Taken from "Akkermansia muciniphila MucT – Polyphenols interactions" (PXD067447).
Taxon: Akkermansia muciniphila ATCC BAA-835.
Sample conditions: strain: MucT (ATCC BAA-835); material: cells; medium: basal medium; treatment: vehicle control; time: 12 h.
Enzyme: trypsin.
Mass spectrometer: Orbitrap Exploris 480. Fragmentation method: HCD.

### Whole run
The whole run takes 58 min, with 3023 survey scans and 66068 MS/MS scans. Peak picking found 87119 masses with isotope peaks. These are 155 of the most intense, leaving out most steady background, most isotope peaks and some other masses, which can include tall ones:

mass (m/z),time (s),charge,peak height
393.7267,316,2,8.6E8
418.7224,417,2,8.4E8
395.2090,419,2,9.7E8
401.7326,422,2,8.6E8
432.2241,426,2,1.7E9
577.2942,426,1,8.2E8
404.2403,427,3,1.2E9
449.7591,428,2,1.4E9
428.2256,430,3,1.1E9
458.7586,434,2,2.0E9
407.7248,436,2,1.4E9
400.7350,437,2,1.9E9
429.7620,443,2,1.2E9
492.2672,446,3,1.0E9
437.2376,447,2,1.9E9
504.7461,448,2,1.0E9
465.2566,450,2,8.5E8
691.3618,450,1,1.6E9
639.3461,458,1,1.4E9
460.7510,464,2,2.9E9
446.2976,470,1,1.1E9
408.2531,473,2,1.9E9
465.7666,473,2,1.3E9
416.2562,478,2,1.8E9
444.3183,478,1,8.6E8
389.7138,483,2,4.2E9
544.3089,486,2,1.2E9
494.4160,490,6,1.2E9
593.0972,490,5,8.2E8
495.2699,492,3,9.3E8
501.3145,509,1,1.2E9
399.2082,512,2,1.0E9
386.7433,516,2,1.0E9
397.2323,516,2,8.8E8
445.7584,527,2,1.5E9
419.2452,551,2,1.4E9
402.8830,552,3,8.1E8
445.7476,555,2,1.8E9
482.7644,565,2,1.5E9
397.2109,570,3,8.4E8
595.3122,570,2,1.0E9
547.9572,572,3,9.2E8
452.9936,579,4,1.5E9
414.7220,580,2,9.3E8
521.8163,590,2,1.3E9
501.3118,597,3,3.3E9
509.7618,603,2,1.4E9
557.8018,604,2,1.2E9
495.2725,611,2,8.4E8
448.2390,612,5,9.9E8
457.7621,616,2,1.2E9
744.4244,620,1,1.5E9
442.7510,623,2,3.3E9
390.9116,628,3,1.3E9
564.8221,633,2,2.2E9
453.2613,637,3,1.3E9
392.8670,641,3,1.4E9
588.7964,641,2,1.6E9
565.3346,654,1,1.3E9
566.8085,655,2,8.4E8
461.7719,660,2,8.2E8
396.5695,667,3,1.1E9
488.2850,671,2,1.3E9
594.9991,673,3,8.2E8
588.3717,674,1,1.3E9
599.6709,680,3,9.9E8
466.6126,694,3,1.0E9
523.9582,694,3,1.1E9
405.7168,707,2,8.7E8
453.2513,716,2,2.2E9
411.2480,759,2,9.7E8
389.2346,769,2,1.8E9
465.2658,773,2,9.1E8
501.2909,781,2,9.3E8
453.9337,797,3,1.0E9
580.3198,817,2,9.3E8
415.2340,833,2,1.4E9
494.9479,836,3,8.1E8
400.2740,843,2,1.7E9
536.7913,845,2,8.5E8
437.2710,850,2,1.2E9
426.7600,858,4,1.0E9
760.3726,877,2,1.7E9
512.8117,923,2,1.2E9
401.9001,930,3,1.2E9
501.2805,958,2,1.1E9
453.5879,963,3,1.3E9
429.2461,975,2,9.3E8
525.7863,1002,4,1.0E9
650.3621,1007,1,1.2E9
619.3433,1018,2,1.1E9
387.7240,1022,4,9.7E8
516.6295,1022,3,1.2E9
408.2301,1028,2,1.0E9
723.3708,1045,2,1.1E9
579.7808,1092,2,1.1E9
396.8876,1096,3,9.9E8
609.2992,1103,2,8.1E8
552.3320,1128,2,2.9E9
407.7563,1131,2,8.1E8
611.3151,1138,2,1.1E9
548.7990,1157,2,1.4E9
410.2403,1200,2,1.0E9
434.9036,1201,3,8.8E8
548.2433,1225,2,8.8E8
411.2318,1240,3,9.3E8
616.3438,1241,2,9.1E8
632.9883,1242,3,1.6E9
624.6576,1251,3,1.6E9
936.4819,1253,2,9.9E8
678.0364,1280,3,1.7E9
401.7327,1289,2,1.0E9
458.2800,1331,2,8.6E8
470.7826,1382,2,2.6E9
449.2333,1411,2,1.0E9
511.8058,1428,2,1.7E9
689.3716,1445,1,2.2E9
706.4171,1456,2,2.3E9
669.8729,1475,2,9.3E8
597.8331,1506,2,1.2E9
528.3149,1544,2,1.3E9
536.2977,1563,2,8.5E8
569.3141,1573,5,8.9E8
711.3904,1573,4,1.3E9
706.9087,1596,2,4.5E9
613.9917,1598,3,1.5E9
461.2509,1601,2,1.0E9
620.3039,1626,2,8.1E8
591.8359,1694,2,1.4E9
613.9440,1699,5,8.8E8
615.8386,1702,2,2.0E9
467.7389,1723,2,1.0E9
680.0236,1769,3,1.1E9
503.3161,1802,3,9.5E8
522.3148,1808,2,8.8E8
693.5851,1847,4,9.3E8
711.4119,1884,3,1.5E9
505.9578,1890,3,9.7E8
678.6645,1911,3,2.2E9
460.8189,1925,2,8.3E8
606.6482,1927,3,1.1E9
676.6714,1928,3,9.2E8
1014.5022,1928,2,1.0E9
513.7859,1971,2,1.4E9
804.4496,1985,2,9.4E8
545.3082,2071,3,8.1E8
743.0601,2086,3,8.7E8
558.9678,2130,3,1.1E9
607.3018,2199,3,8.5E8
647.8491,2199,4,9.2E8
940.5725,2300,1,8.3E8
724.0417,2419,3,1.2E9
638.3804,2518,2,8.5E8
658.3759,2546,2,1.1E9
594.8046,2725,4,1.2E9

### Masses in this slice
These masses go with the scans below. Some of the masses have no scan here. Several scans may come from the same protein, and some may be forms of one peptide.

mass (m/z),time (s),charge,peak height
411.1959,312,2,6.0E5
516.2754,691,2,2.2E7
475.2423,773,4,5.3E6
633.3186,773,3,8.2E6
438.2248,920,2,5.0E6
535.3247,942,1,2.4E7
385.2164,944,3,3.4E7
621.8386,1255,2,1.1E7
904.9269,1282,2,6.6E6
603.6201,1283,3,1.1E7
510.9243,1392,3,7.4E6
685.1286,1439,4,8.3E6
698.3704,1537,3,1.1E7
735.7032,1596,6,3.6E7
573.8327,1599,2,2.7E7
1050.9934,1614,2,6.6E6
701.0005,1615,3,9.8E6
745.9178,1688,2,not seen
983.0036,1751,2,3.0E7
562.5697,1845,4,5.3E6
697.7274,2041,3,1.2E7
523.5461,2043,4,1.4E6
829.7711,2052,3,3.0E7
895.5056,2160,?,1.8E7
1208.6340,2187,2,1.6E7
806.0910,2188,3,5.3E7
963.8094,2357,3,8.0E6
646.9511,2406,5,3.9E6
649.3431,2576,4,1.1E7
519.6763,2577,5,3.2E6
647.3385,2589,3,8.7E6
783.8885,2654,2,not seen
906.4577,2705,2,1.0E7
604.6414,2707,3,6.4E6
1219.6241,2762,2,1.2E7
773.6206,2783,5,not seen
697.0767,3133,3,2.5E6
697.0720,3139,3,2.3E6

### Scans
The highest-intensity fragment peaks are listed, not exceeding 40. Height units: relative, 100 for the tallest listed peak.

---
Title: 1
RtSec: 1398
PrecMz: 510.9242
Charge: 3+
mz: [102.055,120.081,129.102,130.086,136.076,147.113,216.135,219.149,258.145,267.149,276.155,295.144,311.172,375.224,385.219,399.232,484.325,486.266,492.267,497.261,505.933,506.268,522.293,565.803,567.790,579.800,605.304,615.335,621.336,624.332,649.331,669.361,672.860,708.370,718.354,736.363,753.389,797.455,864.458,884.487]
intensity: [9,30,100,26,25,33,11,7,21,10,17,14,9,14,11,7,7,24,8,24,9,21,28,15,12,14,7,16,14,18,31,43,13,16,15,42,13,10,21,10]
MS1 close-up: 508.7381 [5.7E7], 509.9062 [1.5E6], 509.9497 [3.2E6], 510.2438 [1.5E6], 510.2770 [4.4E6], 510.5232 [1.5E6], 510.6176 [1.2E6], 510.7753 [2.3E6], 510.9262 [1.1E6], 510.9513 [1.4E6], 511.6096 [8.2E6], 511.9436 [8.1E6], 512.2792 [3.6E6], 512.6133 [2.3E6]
Interpretation: no reliable match

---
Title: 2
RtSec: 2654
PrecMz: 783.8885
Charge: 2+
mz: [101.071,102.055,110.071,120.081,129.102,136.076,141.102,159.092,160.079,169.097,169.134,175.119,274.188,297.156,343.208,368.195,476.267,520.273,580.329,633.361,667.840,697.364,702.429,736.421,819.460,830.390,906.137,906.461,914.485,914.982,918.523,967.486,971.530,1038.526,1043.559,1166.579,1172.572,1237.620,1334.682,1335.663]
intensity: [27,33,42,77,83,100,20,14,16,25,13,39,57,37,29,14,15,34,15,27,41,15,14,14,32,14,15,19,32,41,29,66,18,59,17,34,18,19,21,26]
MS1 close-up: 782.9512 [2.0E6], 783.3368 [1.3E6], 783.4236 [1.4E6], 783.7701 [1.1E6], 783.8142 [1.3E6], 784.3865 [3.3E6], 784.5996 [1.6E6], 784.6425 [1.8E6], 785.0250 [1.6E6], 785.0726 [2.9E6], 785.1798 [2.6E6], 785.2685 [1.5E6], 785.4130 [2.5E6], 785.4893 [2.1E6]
Interpretation: MTPAQAGC(+71.04)FLMGLR 75%
Assigned peaks: imm(F) at 120.081, y8 at 967.486, y9 at 1038.526, y12^2 at 667.840, y1 at 175.119, int(PAQ) at 297.156, y10 at 1166.579, imm(Q) at 101.071, y12 at 1334.682, y11 at 1237.620, y4 at 476.267, int(PAQA) at 368.195, y6 at 736.421

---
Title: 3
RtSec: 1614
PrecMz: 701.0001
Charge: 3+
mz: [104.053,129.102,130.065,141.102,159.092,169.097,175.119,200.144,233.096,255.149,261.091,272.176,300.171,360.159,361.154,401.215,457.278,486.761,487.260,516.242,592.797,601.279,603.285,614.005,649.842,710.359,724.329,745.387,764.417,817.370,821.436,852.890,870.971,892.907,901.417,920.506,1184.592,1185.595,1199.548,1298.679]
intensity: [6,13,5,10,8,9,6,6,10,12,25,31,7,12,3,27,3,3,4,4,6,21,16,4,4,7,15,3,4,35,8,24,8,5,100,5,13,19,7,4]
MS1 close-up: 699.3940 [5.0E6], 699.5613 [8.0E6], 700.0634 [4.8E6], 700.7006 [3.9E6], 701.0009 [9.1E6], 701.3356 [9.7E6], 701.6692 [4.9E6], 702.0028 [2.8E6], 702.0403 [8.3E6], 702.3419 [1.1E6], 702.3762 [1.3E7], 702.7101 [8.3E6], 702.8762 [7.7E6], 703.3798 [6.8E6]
Interpretation: WLPAWSTREQGADGQRGEG 90%
Assigned peaks: y17^2 at 901.417, y15^2 at 817.370, a2 at 272.176, y16^2 at 852.890, y17^3 at 601.279, y6 at 603.285, y14^2 at 724.329, int(PA-CO) at 141.102, int(PA) at 169.097, imm(W) at 159.092, b2 at 300.171, y17-NH3^2 at 892.907

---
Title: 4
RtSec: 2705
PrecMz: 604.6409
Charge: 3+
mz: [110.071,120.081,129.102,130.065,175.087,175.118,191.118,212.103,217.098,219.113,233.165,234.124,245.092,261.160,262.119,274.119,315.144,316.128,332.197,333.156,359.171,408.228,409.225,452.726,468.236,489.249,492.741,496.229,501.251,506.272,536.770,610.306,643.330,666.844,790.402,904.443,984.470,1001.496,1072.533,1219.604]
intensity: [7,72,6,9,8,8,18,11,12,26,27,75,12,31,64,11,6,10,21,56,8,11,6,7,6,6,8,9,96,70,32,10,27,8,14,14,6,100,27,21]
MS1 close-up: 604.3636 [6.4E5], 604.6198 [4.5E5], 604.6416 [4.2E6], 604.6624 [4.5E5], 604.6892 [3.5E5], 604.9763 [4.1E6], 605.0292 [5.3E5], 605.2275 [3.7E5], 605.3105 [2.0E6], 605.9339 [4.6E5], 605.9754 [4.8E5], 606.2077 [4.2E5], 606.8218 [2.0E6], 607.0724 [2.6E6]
Interpretation: NFAFLFAPNFHPSFR 99%
Assigned peaks: y8 at 1001.496, y8^2 at 501.251, a2 at 234.124, imm(F) at 120.081, y4 at 506.272, b2 at 262.119, b3 at 333.156, y9^2 at 536.770, int(FL) at 261.160, int(FL-CO) at 233.165, y5 at 643.330, y9 at 1072.533, int(FA) at 219.113, y10 at 1219.604, int(AFL) at 332.197, int(FA-CO) at 191.118, y7 at 904.443, y6 at 790.402, b2-NH3 at 245.092, int(FLF) at 408.228, int(PN) at 212.103, b3-NH3 at 316.128, y10^2 at 610.306, int(PNFH) at 496.229, y1 at 175.118, int(PNF) at 359.171, y11^2 at 666.844, y8-NH3^2 at 492.741, y7^2 at 452.726, imm(H) at 110.071, y8-NH3 at 984.470, b3-H2O at 315.144, y4-NH3 at 489.249

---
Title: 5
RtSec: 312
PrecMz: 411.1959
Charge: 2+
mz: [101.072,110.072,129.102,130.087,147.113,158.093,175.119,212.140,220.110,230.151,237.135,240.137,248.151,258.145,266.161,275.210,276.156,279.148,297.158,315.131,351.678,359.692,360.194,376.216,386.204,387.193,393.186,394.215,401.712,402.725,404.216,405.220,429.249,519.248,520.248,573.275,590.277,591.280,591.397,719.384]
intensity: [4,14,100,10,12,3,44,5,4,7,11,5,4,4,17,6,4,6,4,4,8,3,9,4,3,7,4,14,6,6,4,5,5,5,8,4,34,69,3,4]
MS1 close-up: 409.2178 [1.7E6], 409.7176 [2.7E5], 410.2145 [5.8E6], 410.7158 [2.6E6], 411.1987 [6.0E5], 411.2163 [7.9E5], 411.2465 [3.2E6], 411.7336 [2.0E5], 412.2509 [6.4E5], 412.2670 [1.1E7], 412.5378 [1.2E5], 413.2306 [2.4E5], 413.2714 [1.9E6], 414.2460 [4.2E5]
Interpretation: KCGQEEK 85%
Assigned peaks: y1-H2O at 129.102, y5 at 590.277, y1 at 147.113, y1-NH3 at 130.087, y3-H2O at 387.193, imm(Q) at 101.072, y2-H2O at 258.145, y2 at 276.156

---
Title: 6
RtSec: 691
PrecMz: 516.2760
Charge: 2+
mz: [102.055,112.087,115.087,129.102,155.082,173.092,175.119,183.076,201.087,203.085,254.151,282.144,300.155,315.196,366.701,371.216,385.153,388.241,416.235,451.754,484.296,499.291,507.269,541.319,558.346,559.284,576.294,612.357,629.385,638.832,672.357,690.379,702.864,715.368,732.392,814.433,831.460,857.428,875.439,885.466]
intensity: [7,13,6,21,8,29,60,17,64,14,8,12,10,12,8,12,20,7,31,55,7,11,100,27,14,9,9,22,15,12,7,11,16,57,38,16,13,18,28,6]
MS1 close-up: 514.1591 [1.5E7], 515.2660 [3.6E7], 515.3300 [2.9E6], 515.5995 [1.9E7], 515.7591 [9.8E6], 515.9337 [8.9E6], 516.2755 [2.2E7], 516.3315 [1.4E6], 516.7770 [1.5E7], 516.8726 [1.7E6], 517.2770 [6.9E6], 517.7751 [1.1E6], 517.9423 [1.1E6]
Interpretation: EAVCAGIGRR 99%
Assigned peaks: precursor-H2O^2 at 507.269, b2 at 201.087, y1 at 175.119, y7-NH3 at 715.368, y9^2 at 451.754, y7 at 732.392, y8^2 at 416.235, a2 at 173.092, y5-NH3 at 541.319, y6-NH3 at 612.357, b4-H2O at 385.153, b9 at 857.428, b2-H2O at 183.076, y8-NH3 at 814.433, y6 at 629.385, y5 at 558.346, int(VC) at 203.085, y8 at 831.460, imm(R-NH3) at 112.087, y3-NH3 at 371.216, y6^2 at 315.196, b3-H2O at 282.144, b3 at 300.155, y7^2 at 366.701, y3 at 388.241, y4-NH3 at 484.296, a1 at 102.055, y9-NH3 at 885.466

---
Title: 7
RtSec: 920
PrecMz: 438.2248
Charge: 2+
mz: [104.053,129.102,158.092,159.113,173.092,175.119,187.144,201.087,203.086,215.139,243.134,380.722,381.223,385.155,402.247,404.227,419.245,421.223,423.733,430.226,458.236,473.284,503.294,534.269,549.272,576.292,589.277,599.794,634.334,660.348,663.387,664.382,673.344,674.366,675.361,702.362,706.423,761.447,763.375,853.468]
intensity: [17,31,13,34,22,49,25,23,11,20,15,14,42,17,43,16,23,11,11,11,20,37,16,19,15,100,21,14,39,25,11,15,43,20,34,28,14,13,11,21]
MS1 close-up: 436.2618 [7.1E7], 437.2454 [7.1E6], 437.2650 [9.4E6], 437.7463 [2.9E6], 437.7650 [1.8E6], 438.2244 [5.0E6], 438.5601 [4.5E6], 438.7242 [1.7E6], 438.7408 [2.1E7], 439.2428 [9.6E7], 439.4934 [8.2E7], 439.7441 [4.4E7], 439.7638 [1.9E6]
Compared with scan 6, this peptide measures about 156.10 Da lighter. Recurring here: scan 6's b2 and y1. Moved by the same mass: scan 6's y5 to 402.247 (y4 here), y6 to 473.284 (y5 here), y7 to 576.292 (y6 here), y8 to 675.361 (y7 here).
Interpretation: EAVCAGIGR 99%
Assigned peaks: y6 at 576.292, y1 at 175.119, y4 at 402.247, y5 at 473.284, y7 at 675.361, b2 at 201.087, a2 at 173.092, b4-H2O at 385.155, y1-NH3 at 158.092

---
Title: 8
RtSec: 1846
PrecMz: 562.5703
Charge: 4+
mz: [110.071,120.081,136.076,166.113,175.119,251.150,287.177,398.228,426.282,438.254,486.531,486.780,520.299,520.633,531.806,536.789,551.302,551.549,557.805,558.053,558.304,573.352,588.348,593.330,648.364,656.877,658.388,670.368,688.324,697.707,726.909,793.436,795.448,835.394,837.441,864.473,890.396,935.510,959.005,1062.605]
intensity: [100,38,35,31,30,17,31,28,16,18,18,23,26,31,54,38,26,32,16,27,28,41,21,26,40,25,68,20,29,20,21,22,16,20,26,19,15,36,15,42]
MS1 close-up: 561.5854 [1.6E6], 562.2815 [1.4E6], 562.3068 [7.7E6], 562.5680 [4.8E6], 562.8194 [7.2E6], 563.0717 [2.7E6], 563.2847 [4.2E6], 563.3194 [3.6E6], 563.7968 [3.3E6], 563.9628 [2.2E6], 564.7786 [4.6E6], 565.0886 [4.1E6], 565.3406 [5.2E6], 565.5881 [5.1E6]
Interpretation: RIGVFYGAAHLPGLHGALLER 99%
Assigned peaks: imm(H) at 110.071, y6 at 658.388, y10^2 at 531.806, y10 at 1062.605, b5 at 573.352, y12-NH3^2 at 648.364, b10^2 at 536.789, imm(F) at 120.081, b9 at 935.510, imm(Y) at 136.076, b5^2 at 287.177, y1 at 175.119, y7^2 at 398.228, b11^2 at 593.330, y12^2 at 656.877, b7 at 793.436, y11^2 at 588.348, b14^2 at 726.909, b13^2 at 670.368, b8 at 864.473, y12^3 at 438.254, int(HL) at 251.150, b4 at 426.282, y7 at 795.448

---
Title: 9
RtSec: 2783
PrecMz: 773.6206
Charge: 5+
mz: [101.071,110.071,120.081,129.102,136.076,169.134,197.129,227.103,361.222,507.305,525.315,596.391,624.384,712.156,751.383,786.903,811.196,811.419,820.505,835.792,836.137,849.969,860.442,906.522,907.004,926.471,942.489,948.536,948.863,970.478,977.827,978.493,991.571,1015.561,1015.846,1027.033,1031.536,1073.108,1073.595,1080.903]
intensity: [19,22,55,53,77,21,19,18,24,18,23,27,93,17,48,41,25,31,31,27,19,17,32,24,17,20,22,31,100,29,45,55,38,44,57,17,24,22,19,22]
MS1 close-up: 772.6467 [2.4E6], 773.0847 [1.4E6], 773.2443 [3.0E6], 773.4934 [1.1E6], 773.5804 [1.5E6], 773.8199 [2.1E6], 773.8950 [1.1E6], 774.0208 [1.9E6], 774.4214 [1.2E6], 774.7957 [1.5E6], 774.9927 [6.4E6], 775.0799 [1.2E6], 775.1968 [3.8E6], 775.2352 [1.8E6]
Interpretation: RLPASVPVLGVC(+71.04)LGHQLLGYFAGAEVSRAPYVMHGK 35%
Assigned peaks: b6 at 624.384, imm(Y) at 136.076, imm(F) at 120.081, y1-H2O at 129.102, y14^2 at 751.383, y27^3 at 977.827, y15^2 at 786.903, b19^2 at 991.571, y16^2 at 860.442, b8 at 820.505, y18^2 at 970.478, a6 at 596.391, b17^2 at 906.522, b7^2 at 361.222, b5 at 525.315, b20^2 at 1073.108, y30^3 at 1080.903, imm(H) at 110.071, int(VP-CO) at 169.134, imm(Q) at 101.071, int(VP) at 197.129, b5-H2O at 507.305, b16^2 at 849.969, y19^2 at 1027.033

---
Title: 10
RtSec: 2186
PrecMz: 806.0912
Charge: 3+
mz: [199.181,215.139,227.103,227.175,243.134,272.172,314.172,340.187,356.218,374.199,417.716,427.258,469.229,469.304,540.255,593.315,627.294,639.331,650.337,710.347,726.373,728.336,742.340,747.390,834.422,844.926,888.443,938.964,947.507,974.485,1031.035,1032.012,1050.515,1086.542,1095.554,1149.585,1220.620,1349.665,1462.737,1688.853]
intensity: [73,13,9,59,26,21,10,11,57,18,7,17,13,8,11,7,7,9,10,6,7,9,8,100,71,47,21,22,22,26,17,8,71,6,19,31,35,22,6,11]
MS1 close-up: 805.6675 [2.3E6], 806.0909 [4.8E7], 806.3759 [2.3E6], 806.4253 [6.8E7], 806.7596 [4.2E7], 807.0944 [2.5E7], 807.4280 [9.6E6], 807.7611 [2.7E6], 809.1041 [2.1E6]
Interpretation: ILELATSPELEAVCISPGPSHPR 99%
Assigned peaks: y7 at 747.390, a2 at 199.181, y8 at 834.422, y10 at 1050.515, b2 at 227.175, b3 at 356.218, y16^2 at 844.926, y12 at 1220.620, y11 at 1149.585, y19^2 at 974.485, int(LE) at 243.134, y9 at 947.507, y18^2 at 938.964, y13 at 1349.665, y2 at 272.172, y17^2 at 888.443, y21^2 at 1095.554, y7^2 at 374.199, int(LELA) at 427.258, y20^2 at 1031.035, int(LE-CO) at 215.139, int(PELE) at 469.229, y16 at 1688.853, int(PEL) at 340.187, y6 at 650.337, int(ELA) at 314.172, int(PE) at 227.103, int(PELEAV) at 639.331, b4 at 469.304, y5 at 593.315, y8^2 at 417.716, y14 at 1462.737, y21-H2O^2 at 1086.542

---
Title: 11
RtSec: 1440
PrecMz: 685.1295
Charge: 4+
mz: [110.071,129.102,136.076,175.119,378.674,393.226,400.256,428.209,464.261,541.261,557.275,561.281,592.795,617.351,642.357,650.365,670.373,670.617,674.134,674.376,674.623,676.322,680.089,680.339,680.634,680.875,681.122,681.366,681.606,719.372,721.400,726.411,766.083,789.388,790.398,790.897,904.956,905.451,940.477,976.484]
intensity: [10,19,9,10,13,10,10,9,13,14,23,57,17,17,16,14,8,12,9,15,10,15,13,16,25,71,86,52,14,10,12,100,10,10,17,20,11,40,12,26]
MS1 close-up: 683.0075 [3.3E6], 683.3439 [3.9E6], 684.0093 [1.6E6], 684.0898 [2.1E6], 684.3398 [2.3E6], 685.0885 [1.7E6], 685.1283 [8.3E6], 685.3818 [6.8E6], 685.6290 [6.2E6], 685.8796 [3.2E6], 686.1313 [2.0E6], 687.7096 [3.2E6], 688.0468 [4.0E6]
Interpretation: unassigned

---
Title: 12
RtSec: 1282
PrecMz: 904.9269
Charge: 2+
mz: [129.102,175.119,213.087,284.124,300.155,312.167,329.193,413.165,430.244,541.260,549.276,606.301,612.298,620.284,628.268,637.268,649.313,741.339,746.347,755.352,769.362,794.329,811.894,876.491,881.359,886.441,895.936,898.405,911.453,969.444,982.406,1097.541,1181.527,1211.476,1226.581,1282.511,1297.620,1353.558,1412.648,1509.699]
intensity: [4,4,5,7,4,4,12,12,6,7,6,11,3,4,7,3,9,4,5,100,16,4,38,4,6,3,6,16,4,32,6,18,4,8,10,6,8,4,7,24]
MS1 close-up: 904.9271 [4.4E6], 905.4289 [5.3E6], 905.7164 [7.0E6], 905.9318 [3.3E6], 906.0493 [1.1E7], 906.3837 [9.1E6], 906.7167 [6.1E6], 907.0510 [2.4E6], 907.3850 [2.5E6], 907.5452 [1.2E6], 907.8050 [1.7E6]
Interpretation: ADIPDAEKAEYGGYPGR 99%
Assigned peaks: y14^2 at 755.352, y15^2 at 811.894, y9 at 969.444, y14 at 1509.699, y10 at 1097.541, y8 at 898.405, y7 at 769.362, y3 at 329.193, int(PDAE) at 413.165, y6 at 606.301, y11 at 1226.581, y12^2 at 649.313, y12 at 1297.620, int(PDA) at 284.124, y13 at 1412.648, int(PDAEK) at 541.260, y5 at 549.276, int(PD) at 213.087, y14-H2O^2 at 746.347, b3 at 300.155, y1 at 175.119, y3-NH3 at 312.167, b9 at 911.453, int(PDAEKA) at 612.298

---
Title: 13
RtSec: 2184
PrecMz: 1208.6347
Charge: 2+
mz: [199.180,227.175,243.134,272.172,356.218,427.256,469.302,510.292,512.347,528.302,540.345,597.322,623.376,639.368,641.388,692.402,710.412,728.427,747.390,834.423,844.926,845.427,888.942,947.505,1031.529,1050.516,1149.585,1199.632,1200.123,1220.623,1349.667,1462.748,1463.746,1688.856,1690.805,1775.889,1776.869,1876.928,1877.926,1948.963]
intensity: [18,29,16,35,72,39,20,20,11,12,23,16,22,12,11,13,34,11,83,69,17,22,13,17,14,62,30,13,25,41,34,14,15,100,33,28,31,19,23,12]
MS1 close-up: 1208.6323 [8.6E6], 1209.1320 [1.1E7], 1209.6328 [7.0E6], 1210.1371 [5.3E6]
The same neutral mass as scan 10, in a different charge state and at about the same time. Shared peaks include scan 10's y9, y10, y11, y12, y13, y14, y16 and y16^2.
Interpretation: ILELATSPELEAVCISPGPSHPR 99%
Assigned peaks: y16 at 1688.856, y7 at 747.390, b3 at 356.218, y8 at 834.423, y10 at 1050.516, y12 at 1220.623, int(LELA) at 427.256, y2 at 272.172, b7-H2O at 710.412, y13 at 1349.667, y11 at 1149.585, b2 at 227.175, y17 at 1775.889, precursor-NH3^2 at 1200.123, b5 at 540.345, y18 isotope at 1877.926, y16^2 isotope at 845.427, b6-H2O at 623.376, b4 at 469.302, y18 at 1876.928, a2 at 199.180, y16^2 at 844.926, y9 at 947.505, int(LE) at 243.134, y14 isotope at 1463.746, y14 at 1462.748, precursor-H2O^2 at 1199.632, b6 at 641.388, b7 at 728.427, a5 at 512.347

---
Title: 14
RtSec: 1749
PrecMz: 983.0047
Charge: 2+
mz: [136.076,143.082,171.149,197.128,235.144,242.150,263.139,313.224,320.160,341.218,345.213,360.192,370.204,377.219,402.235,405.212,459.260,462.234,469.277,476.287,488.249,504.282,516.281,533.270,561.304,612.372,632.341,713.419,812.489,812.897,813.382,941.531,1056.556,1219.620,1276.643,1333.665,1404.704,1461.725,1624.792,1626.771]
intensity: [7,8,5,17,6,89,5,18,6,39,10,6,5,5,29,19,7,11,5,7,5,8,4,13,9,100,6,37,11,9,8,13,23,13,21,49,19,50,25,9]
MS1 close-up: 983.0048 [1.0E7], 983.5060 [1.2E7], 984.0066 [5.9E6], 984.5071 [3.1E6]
Interpretation: AAVVYGAGGYDEVTPLGPTK 99%
Assigned peaks: y6 at 612.372, b3 at 242.150, y15 at 1461.725, y13 at 1333.665, b4 at 341.218, y7 at 713.419, y4 at 402.235, y16 at 1624.792, y10 at 1056.556, y12 at 1276.643, y14 at 1404.704, a4 at 313.224, y9 at 941.531, y11 at 1219.620, y8 at 812.489, y3 at 345.213, b6 at 561.304, y16^2 at 812.897, b5 at 504.282, b2 at 143.082, a5 at 476.287, imm(Y) at 136.076, b7 at 632.341, int(VY-CO) at 235.144, int(VYG) at 320.160, int(VY) at 263.139

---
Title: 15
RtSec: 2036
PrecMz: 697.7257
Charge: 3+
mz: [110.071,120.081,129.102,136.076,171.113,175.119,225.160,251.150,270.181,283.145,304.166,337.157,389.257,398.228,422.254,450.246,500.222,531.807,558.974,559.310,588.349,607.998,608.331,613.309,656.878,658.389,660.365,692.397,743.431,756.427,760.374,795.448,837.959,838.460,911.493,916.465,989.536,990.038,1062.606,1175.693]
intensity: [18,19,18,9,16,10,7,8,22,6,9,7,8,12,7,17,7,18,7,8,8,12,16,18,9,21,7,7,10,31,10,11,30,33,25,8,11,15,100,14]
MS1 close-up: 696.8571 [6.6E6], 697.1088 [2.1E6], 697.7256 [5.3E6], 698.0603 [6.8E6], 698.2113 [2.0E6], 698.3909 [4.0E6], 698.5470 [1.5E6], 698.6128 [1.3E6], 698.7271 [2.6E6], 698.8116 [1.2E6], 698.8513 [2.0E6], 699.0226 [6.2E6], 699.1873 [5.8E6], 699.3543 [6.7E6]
Against scan 8, the neutral mass is about 156.10 Da lighter. Shared peaks include scan 8's y1, y6, y7, y7^2, y10, y10^2, y11^2 and y12^2. Shifted by that mass: scan 8's b4 to 270.181 (b3 here).
Interpretation: IGVFYGAAHLPGLHGALLER 99%
Assigned peaks: y10 at 1062.606, b17^2 isotope at 838.460, y15^2 at 756.427, b17^2 at 837.959, y17^2 at 911.493, b3 at 270.181, y6 at 658.389, imm(F) at 120.081, imm(H) at 110.071, y10^2 at 531.807, y17^3 isotope at 608.331, b2 at 171.113, y19^2 isotope at 990.038, y11 at 1175.693, y17^3 at 607.998, y7^2 at 398.228, y7 at 795.448, y19^2 at 989.536, y1 at 175.119, imm(Y) at 136.076, y2 at 304.166, y12^2 at 656.878, b9 at 916.465, int(HL) at 251.150, y11^2 at 588.349, y13^2 at 692.397

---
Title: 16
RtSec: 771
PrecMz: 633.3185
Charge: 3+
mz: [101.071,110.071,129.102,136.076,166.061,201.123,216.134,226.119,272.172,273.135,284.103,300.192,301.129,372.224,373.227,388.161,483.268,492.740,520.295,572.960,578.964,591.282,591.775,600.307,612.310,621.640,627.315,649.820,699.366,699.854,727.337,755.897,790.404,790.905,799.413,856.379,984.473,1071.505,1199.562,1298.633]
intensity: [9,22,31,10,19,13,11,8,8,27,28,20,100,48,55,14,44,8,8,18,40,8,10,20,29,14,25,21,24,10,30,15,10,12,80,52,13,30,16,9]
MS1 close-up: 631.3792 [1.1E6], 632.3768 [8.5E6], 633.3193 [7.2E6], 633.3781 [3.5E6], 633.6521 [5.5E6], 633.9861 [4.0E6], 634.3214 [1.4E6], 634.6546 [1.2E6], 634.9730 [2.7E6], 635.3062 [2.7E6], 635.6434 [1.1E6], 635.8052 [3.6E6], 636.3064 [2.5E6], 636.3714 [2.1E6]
Interpretation: YHSLVVQSKEDEPNPR 99%
Assigned peaks: b2 at 301.129, y14^2 at 799.413, y7 at 856.379, y4 at 483.268, y15^3 at 578.964, y6 at 727.337, y9 at 1071.505, y5 at 612.310, a2 at 273.135, precursor-H2O^3 at 627.315, imm(H) at 110.071, y11^2 at 649.820, int(SLV) at 300.192, y10 at 1199.562, y13^2 at 755.897, b3 at 388.161, int(SL) at 201.123, y8 at 984.473, y14-NH3^2 at 790.905, int(SK) at 216.134, y14-H2O^2 at 790.404, y10-NH3^2 at 591.775, imm(Y) at 136.076, y11 at 1298.633, imm(Q) at 101.071, y10-H2O^2 at 591.282, y8^2 at 492.740, y2 at 272.172

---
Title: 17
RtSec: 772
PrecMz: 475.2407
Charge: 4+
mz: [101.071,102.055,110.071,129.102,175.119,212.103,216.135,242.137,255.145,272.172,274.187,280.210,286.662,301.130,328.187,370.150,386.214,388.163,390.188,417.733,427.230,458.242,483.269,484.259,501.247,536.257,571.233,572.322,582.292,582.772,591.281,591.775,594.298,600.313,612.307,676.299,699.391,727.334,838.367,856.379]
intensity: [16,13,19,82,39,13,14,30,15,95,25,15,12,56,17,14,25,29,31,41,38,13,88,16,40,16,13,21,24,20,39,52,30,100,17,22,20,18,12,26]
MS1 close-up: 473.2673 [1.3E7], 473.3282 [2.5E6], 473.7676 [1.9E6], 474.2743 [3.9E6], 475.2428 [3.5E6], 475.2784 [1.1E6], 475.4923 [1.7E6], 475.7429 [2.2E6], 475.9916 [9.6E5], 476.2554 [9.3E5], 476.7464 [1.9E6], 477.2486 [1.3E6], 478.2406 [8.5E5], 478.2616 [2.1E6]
Same neutral mass as scan 16, at another charge and at about the same time. Shared peaks include that scan's b2, b3, y2, y4, y5, y6 and y7.
Interpretation: YHSLVVQSKEDEPNPR 99%
Assigned peaks: b5 at 600.313, y2 at 272.172, y4 at 483.269, b2 at 301.130, y10-NH3^2 at 591.775, b4 at 501.247, y1 at 175.119, y10-H2O^2 at 591.281, y5-H2O at 594.298, y4^2 at 242.137, b3 at 388.163, y7 at 856.379, y3 at 386.214, a5 at 572.322, b6 at 699.391, imm(H) at 110.071, y6 at 727.334, y5 at 612.307, y9^2 at 536.257, imm(Q) at 101.071, y2-NH3 at 255.145, b3-H2O at 370.150, int(SK) at 216.135, int(PN) at 212.103, imm(E) at 102.055, y7-H2O at 838.367

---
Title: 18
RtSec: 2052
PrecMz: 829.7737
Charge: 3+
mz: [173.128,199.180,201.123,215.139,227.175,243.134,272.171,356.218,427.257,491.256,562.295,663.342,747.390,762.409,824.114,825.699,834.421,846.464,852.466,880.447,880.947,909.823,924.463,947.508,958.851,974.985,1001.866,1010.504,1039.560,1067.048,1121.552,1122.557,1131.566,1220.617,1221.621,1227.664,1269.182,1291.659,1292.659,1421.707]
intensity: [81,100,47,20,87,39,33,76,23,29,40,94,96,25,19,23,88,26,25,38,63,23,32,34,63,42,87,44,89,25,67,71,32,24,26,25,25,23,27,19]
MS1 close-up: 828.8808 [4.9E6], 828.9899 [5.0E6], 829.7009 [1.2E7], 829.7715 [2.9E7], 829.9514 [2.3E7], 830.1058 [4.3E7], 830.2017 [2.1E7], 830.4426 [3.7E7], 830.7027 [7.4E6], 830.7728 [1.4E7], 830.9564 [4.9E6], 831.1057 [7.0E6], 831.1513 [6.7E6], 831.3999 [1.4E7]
Interpretation: ILELATSPELEAVC(+71.04)ISPGPSHPR 40%
Assigned peaks: a2 at 199.180, y7 at 747.390, y8 at 834.421, b2 at 227.175, b3 at 356.218, y21-NH3^2 at 1122.557, y10 at 1121.552, y16^2 isotope at 880.947, y16^2 at 880.447, y9 at 947.508, y2 at 272.171, y12 isotope at 1292.659, y11 isotope at 1221.621, y11 at 1220.617, y12 at 1291.659, int(LELA) at 427.257

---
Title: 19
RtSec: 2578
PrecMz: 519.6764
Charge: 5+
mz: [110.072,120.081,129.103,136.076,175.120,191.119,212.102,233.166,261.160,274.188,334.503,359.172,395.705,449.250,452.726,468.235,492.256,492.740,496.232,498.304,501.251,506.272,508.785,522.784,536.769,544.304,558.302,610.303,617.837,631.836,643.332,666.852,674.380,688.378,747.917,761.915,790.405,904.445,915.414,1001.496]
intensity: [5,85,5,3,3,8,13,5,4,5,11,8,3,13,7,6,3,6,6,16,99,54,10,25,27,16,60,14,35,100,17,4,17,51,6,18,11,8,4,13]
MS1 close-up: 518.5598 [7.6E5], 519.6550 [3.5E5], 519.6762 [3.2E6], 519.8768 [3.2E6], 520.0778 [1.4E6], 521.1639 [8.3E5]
Relative to scan 4, the neutral mass is about 782.44 Da heavier. Shared peaks include scan 4's y6, y7, y7^2, y8, y8^2, y9^2, y10^2 and y11^2.
Interpretation: RLLDERNFAFLFAPNFHPSFR 99%
Assigned peaks: b10^2 at 631.836, y8^2 at 501.251, imm(F) at 120.081, b9^2 at 558.302, y4 at 506.272, b11^2 at 688.378, y9^2 at 536.769, b8^2 at 522.784, b12^2 at 761.915, y5 at 643.332, b4 at 498.304, y10^2 at 610.303, int(PN) at 212.102, b7^2 at 449.250, y8 at 1001.496, y8^3 at 334.503, y6 at 790.405, y7 at 904.445, int(PNF) at 359.172, y7^2 at 452.726, int(PNFH) at 496.232, y8-NH3^2 at 492.740, imm(H) at 110.072, int(FL-CO) at 233.166, int(FL) at 261.160, y11^2 at 666.852, y1 at 175.120, y6^2 at 395.705

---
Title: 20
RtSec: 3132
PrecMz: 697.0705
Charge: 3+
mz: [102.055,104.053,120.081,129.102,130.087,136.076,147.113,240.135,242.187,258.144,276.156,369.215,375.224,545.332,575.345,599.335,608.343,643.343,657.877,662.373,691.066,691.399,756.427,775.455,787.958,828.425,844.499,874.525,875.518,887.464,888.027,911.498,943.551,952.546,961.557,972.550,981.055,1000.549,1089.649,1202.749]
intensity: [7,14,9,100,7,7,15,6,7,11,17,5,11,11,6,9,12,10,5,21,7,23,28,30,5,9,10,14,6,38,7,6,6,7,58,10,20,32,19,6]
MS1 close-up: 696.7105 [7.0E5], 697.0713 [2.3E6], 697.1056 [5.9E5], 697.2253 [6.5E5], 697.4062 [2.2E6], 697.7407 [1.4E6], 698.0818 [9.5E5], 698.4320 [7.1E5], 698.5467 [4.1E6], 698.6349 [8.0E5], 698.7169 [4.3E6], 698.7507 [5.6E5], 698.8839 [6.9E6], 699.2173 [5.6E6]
Interpretation: KGESIAGLMLKSVLSSLVEK 99%
Assigned peaks: y1-H2O at 129.102, y9 at 961.557, b9 at 887.464, b10 at 1000.549, y7 at 775.455, b8 at 756.427, precursor-NH3^3 at 691.399, y6 at 662.373, y19^2 at 981.055, y10 at 1089.649, y2 at 276.156, y1 at 147.113, y8 at 874.525, imm(M) at 104.053, b12^2 at 608.343, y10^2 at 545.332, b5^2 at 258.144, y3 at 375.224, b7 at 643.343, y16^2 at 844.499, y19-NH3^2 at 972.550, b12-H2O^2 at 599.335, imm(E) at 102.055, y17^2 at 888.027, int(LK) at 242.187, y1-NH3 at 130.087, precursor-H2O^3 at 691.066, y18^2 at 952.546, y11 at 1202.749, y9-H2O at 943.551, y5 at 575.345, y15^2 at 787.958, b13^2 at 657.877

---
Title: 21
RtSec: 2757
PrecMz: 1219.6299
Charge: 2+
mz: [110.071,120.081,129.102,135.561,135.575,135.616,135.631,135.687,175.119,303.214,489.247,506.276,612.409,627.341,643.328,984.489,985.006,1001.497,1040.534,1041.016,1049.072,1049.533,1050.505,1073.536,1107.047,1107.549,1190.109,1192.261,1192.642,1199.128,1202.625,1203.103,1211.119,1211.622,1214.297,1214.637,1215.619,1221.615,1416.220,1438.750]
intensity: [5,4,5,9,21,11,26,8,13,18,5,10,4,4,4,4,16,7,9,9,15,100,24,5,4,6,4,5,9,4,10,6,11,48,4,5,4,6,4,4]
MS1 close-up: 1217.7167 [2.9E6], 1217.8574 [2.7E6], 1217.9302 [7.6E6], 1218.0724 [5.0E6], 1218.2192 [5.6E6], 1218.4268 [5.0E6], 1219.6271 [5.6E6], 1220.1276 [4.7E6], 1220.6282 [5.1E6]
Compared with scan 19, this peptide measures about 156.10 Da lighter. The peaks in common include scan 19's y1, y4, y5 and y8.
Interpretation: LLDERNFAFLFAPNFHPSFR 90%
Assigned peaks: b18-NH3^2 at 1050.505, y1 at 175.119, precursor-NH3^2 at 1211.119, y4 at 506.276, b10-NH3 at 1202.625, y8 at 1001.497, imm(H) at 110.071, y4-NH3 at 489.247, y5 at 643.328, y16^2 at 984.489, imm(F) at 120.081, b5 at 627.341

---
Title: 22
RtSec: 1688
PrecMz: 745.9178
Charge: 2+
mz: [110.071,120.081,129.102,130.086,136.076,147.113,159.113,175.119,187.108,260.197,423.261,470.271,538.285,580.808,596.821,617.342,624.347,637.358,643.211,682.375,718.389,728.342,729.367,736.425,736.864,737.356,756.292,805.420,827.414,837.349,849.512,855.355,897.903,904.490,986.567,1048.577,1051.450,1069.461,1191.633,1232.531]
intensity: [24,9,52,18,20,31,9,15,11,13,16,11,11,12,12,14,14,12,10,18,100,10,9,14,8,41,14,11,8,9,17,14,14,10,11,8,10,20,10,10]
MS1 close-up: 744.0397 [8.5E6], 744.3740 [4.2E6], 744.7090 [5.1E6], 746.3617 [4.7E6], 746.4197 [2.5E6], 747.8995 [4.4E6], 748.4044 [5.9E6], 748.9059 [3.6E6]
Interpretation: SVLSSLVEKTGTNR 90%
Assigned peaks: y1 at 175.119, b2 at 187.108, y7 at 805.420, y8 at 904.490, y11 at 1191.633, a2 at 159.113

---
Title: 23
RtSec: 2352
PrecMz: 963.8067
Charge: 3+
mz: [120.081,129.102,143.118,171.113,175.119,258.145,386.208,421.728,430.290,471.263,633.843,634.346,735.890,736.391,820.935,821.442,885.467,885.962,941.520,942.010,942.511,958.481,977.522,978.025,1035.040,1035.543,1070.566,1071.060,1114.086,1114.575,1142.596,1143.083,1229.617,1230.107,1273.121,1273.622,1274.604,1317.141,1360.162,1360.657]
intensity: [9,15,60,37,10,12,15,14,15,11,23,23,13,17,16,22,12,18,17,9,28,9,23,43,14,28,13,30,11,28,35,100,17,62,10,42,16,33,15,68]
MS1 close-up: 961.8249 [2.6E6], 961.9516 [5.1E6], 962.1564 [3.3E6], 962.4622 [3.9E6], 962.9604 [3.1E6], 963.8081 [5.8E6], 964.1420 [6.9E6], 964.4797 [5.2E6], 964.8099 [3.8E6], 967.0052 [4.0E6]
Interpretation: AVSSSC(+71.04)GSADALEGLGFPLDVAPEDVRR 90%
Assigned peaks: a2 at 143.118, y18^2 isotope at 978.025, b2 at 171.113, y22^2 at 1142.596, y20^2 isotope at 1071.060, y19^2 isotope at 1035.543, y11^2 isotope at 634.346, y11^2 at 633.843, y18^2 at 977.522, y15^2 isotope at 821.442, y16^2 isotope at 885.962, y23^2 at 1229.617, y8 at 941.520, y13^2 isotope at 736.391, y15^2 at 820.935, y3 at 430.290, y6^2 at 386.208, y26^2 at 1360.162, y19^2 at 1035.040, y7^2 at 421.728, y13^2 at 735.890, y20^2 at 1070.566, b3 at 258.145, y16^2 at 885.467, y21^2 at 1114.086, y8^2 at 471.263, y1 at 175.119, y24^2 at 1273.121, imm(F) at 120.081, y17^2 at 942.010

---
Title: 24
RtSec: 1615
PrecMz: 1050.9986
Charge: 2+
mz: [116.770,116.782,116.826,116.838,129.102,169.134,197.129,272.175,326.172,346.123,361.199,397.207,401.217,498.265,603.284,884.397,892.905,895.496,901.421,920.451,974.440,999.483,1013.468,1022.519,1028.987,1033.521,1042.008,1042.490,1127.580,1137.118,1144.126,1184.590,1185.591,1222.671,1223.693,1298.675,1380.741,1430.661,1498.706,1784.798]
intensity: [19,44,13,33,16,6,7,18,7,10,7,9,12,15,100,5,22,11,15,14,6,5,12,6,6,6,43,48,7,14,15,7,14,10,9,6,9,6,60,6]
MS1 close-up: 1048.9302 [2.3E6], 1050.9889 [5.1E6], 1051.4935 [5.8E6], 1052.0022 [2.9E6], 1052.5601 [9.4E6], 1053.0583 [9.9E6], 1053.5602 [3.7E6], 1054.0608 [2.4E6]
Interpretation: WLPAWSTREQGADGQRGEG 90%
Assigned peaks: y6 at 603.284, b13 at 1498.706, precursor-NH3^2 at 1042.490, precursor-H2O^2 at 1042.008, y17-NH3^2 at 892.905, a2 at 272.175, y17^2 at 901.421, b16^2 at 920.451, b18^2 at 1013.468, b9 at 1127.580, y17-NH3 at 1784.798, y10 at 974.440

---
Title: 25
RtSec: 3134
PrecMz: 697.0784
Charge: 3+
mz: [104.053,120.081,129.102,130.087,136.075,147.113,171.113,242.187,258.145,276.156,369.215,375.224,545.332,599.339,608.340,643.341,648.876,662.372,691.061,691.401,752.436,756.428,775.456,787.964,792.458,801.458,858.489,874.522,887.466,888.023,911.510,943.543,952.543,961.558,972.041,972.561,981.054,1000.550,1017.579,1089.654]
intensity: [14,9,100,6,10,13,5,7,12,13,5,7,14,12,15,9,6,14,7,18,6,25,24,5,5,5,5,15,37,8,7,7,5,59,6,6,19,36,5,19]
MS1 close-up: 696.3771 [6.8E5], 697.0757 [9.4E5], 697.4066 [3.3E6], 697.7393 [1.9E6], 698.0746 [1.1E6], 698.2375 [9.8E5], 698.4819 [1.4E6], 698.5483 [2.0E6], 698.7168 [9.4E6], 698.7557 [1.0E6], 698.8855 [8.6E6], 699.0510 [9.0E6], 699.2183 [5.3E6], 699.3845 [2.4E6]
Same precursor as scan 20 and at about the same time. Shared peaks include scan 20's y8, y9, y10, y10^2, y15^2, y17^2, y18^2 and y19^2.
Interpretation: KGESIAGLMLKSVLSSLVEK 90%
Assigned peaks: y1-H2O at 129.102, y9 at 961.558, b9 at 887.466, b10 at 1000.550, b8 at 756.428, y7 at 775.456, y10 at 1089.654, y19^2 at 981.054, precursor-NH3^3 at 691.401, y8 at 874.522, b12^2 at 608.340, y6 at 662.372, y10^2 at 545.332, imm(M) at 104.053, y2 at 276.156, y1 at 147.113, b5^2 at 258.145, b12-H2O^2 at 599.339, b7 at 643.341, y17^2 at 888.023, int(LK) at 242.187, y3 at 375.224, y9-H2O at 943.543, precursor-H2O^3 at 691.061, y1-NH3 at 130.087, a10 at 972.561, b19^2 at 972.041, b13-H2O^2 at 648.876, y18^2 at 952.543, y15^2 at 787.964, int(GL) at 171.113, b16^2 at 801.458

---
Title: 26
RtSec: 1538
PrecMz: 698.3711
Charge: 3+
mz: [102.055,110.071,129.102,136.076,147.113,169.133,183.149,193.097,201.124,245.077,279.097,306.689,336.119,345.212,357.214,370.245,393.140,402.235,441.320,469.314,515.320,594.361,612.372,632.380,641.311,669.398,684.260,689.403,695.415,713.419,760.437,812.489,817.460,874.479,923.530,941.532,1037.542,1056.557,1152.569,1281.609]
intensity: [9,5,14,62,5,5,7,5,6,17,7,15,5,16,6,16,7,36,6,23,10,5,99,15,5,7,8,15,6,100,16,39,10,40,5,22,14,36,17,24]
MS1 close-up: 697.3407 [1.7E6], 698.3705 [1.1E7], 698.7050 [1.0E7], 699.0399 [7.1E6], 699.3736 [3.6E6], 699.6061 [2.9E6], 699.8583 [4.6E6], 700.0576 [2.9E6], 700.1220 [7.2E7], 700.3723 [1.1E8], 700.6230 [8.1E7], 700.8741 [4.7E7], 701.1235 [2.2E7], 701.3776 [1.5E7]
Compared with scan 14, this peptide measures about 128.10 Da heavier. Recurring here: that scan's y3, y4, y6, y7, y8, y9 and y10. Moved by the same mass: scan 14's b3 to 370.245 (b4 here), b4 to 469.314 (b5 here), b5 to 632.380 (b6 here), b6 to 689.403 (b7 here), b7 to 760.437 (b8 here).
Interpretation: KAAVVYGAGGYDEVTPLGPTK 99%
Assigned peaks: y7 at 713.419, y6 at 612.372, imm(Y) at 136.076, b10 at 874.479, y8 at 812.489, y4 at 402.235, y10 at 1056.557, b13 at 1281.609, b5 at 469.314, y9 at 941.532, b12 at 1152.569, int(DE) at 245.077, b8 at 760.437, b4 at 370.245, y3 at 345.212, b7 at 689.403, y6^2 at 306.689, b6 at 632.380, b11 at 1037.542, y1-H2O at 129.102, b9 at 817.460, y5 at 515.320, imm(E) at 102.055, int(YD) at 279.097, int(GGYD) at 393.140, a5 at 441.320, y7-H2O at 695.415, int(VT) at 201.124, y7^2 at 357.214, b13^2 at 641.311, y6-H2O at 594.361, y1 at 147.113, int(GYD) at 336.119

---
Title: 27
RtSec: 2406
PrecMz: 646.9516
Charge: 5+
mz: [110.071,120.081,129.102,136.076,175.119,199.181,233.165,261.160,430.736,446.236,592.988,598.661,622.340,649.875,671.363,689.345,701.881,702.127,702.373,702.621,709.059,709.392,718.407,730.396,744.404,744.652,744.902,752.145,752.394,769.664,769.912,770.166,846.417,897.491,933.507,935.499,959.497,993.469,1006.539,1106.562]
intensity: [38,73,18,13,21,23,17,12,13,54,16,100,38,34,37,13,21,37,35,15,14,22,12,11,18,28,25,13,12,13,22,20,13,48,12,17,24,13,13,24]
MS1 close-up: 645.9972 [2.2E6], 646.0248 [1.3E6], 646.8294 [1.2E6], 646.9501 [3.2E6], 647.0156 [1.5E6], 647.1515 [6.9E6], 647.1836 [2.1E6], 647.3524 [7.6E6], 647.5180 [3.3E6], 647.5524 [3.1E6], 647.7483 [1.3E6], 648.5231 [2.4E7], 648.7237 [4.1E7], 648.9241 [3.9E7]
Interpretation: LLDERNFAFLFAPNFHPSFRNVGPIRR 90%
Assigned peaks: y15^3 at 598.661, imm(F) at 120.081, y15^2 at 897.491, y16^3 at 622.340, imm(H) at 110.071, y17^3 at 671.363, y11^2 at 649.875, b8 at 959.497, b9 at 1106.562, a2 at 199.181, y12-H2O^2 at 709.392, y1 at 175.119, int(FL-CO) at 233.165, y18^3 at 709.059, y17^2 at 1006.539, y12^2 at 718.407, int(FL) at 261.160

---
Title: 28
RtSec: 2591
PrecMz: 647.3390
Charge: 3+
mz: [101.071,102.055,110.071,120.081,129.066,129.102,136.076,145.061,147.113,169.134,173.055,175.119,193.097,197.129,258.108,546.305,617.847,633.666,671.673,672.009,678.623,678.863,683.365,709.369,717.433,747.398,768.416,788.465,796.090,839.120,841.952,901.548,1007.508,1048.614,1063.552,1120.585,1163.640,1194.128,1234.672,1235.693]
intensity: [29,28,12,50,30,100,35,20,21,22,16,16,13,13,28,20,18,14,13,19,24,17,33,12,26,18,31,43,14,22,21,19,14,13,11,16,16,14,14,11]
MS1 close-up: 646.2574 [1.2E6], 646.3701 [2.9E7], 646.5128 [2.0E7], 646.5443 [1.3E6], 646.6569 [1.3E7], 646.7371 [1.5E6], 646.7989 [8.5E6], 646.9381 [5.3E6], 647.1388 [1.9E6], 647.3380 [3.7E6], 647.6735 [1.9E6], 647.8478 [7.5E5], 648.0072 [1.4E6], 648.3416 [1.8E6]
Interpretation: AGEFGLMADFLAGNKTGLK 99%
Assigned peaks: y1-H2O at 129.102, imm(F) at 120.081, y8 at 788.465, y13^2 at 683.365, y15^2 at 768.416, b2 at 129.066, a2 at 101.071, imm(E) at 102.055, b3 at 258.108, y7 at 717.433, y1 at 147.113, y16^2 at 841.952, y9 at 901.548, y12^2 at 617.847, y11 at 1163.640, y12 at 1234.672, y10 at 1048.614

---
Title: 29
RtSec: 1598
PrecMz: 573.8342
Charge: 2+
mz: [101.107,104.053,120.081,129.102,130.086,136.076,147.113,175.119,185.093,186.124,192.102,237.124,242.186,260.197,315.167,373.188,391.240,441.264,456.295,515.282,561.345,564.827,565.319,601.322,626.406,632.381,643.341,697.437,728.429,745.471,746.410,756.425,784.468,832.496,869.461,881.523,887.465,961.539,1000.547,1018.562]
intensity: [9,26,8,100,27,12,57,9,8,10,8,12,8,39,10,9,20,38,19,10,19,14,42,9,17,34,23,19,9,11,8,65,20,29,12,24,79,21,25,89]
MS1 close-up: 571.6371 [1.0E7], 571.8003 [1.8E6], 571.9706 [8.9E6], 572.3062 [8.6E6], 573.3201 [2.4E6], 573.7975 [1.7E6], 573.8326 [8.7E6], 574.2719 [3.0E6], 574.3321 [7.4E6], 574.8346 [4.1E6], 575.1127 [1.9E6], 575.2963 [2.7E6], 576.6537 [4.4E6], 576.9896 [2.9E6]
Relative to scan 20, the neutral mass is about 942.54 Da lighter. Recurring here: that scan's b7, b8, b9, b10 and y1.
Interpretation: KGESIAGLMLK 99%
Assigned peaks: y1-H2O at 129.102, y10 at 1018.562, b9 at 887.465, b8 at 756.425, y1 at 147.113, precursor-NH3^2 at 565.319, y2 at 260.197, y6 at 632.381, y8 at 832.496, y1-NH3 at 130.086, imm(M) at 104.053, b10 at 1000.547, b7 at 643.341, y9 at 961.539, y3 at 391.240, y5 at 561.345, precursor-H2O^2 at 564.827, b9-H2O at 869.461, y7 at 745.471, b3 at 315.167, b2 at 186.124, b5 at 515.282, a1 at 101.107, a8 at 728.429, int(AGLM) at 373.188, y2-H2O at 242.186
Likely co-fragmented peptide: YTPSAGLPALR, 2+, precursor 573.32. Ions: y1 at 175.119, y4 at 456.295, y7 at 697.437, y8 at 784.468, y9 at 881.523

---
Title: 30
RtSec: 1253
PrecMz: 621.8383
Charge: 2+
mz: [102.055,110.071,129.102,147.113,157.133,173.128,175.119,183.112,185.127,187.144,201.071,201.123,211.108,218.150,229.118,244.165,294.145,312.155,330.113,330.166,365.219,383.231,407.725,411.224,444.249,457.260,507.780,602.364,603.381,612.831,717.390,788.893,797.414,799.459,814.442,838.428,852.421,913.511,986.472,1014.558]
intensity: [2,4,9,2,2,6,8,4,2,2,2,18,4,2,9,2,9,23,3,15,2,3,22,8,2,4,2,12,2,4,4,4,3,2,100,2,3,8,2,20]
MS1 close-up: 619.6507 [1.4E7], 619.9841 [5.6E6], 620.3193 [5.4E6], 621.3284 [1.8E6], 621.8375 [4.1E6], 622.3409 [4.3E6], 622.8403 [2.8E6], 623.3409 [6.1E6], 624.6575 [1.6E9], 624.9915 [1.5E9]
Interpretation: TVEVEIDPRGK 75%
Assigned peaks: y7 at 814.442, b3-H2O at 312.155, y7^2 at 407.725, b2 at 201.123, b3 at 330.166, y1-H2O at 129.102, int(VE) at 229.118, y8 at 913.511, b4-H2O at 411.224, a2 at 173.128, precursor-H2O^2 at 612.831, b2-H2O at 183.112, int(VE-H2O) at 211.108, y8^2 at 457.260, y7-NH3 at 797.414, y1 at 147.113, imm(E) at 102.055

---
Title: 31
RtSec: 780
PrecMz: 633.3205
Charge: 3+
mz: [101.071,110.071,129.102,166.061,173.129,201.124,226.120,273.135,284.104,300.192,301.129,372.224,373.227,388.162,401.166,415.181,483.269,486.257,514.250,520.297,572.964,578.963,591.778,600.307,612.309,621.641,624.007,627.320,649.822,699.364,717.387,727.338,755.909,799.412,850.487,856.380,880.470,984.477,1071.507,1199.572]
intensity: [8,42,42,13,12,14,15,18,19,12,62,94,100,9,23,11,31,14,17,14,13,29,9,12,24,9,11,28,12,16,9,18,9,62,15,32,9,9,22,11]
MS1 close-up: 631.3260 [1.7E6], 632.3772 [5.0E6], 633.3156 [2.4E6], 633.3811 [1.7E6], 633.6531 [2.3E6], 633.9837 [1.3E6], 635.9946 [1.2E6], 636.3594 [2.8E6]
Same neutral mass as scan 17, in a different charge state and at about the same time. The peaks in common include scan 17's b2, b3, b5, y4, y5, y6 and y7.
Interpretation: YHSLVVQSKEDEPNPR 99%
Assigned peaks: b2 at 301.129, y14^2 at 799.412, imm(H) at 110.071, y7 at 856.380, y4 at 483.269, y15^3 at 578.963, precursor-H2O^3 at 627.320, y5 at 612.309, y9 at 1071.507, y6 at 727.338, a2 at 273.135, y12^2 at 699.364, int(SL) at 201.124, y11^2 at 649.822, int(SLV) at 300.192, int(SL-CO) at 173.129, b5 at 600.307, y10 at 1199.572, y13^2 at 755.909, y8 at 984.477, y10-NH3^2 at 591.778, b3 at 388.162, imm(Q) at 101.071

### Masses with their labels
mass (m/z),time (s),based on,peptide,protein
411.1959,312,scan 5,KCGQEEK,TraB/GumN family protein (B2UKW9)
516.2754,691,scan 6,EAVCAGIGRR,trpD
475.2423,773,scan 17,YHSLVVQSKEDEPNPR,trpD
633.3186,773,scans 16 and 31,YHSLVVQSKEDEPNPR,trpD
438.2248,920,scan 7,EAVCAGIGR,trpD
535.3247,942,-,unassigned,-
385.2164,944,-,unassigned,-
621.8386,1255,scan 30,TVEVEIDPRGK (uncertain),-
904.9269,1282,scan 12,ADIPDAEKAEYGGYPGR,TraB/GumN family protein (B2UKW9)
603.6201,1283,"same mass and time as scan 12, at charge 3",ADIPDAEKAEYGGYPGR,TraB/GumN family protein (B2UKW9)
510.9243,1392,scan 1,unassigned,-
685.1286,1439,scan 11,unassigned,-
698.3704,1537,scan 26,KAAVVYGAGGYDEVTPLGPTK,trpD
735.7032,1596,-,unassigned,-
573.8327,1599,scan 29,KGESIAGLMLK,TraB/GumN family protein (B2UKW9)
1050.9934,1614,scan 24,WLPAWSTREQGADGQRGEG,TraB/GumN family protein (B2UKW9)
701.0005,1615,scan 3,WLPAWSTREQGADGQRGEG,TraB/GumN family protein (B2UKW9)
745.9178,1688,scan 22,SVLSSLVEKTGTNR,TraB/GumN family protein (B2UKW9)
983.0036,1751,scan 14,AAVVYGAGGYDEVTPLGPTK,trpD
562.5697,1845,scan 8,RIGVFYGAAHLPGLHGALLER,TraB/GumN family protein (B2UKW9)
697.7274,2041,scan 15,IGVFYGAAHLPGLHGALLER,TraB/GumN family protein (B2UKW9)
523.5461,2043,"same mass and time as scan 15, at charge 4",IGVFYGAAHLPGLHGALLER,TraB/GumN family protein (B2UKW9)
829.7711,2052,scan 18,ILELATSPELEAVC(+71.04)ISPGPSHPR (only a guess),"trpD, if the peptide is right"
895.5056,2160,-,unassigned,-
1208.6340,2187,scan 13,ILELATSPELEAVCISPGPSHPR,trpD
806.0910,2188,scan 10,ILELATSPELEAVCISPGPSHPR,trpD
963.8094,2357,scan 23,AVSSSC(+71.04)GSADALEGLGFPLDVAPEDVRR,trpD
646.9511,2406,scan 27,LLDERNFAFLFAPNFHPSFRNVGPIRR,trpD
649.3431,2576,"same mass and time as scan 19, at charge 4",RLLDERNFAFLFAPNFHPSFR,trpD
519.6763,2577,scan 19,RLLDERNFAFLFAPNFHPSFR,trpD
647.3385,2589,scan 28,AGEFGLMADFLAGNKTGLK,TraB/GumN family protein (B2UKW9)
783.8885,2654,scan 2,MTPAQAGC(+71.04)FLMGLR (uncertain),"trpD, if the peptide is right"
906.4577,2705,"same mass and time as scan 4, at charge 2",NFAFLFAPNFHPSFR,trpD
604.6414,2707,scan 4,NFAFLFAPNFHPSFR,trpD
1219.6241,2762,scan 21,LLDERNFAFLFAPNFHPSFR,trpD
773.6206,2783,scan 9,RLPASVPVLGVC(+71.04)LGHQLLGYFAGAEVSRAPYVMHGK (only a guess),"trpD, if the peptide is right"
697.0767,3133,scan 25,KGESIAGLMLKSVLSSLVEK,TraB/GumN family protein (B2UKW9)
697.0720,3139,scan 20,KGESIAGLMLKSVLSSLVEK,TraB/GumN family protein (B2UKW9)

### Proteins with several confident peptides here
- Scans 3, 5, 8, 12, 15, 20, 22, 24, 25, 28 and 29: 9 peptides of TraB/GumN family protein (Amuc_1419, B2UKW9). These scans cover residues 28-44, 146-152, 203-246, 287-307 and 316-334 of its 334 residues.
- Scans 4, 6, 7, 10, 13, 14, 16, 17, 19, 21, 23, 26, 27 and 31: 11 peptides of Anthranilate phosphoribosyltransferase (trpD, B2ULG6). These scans cover residues 36-58, 128-143, 312-366, 413-433 and 516-525 of its 530 residues. Scans 2, 9 and 18 may belong here too.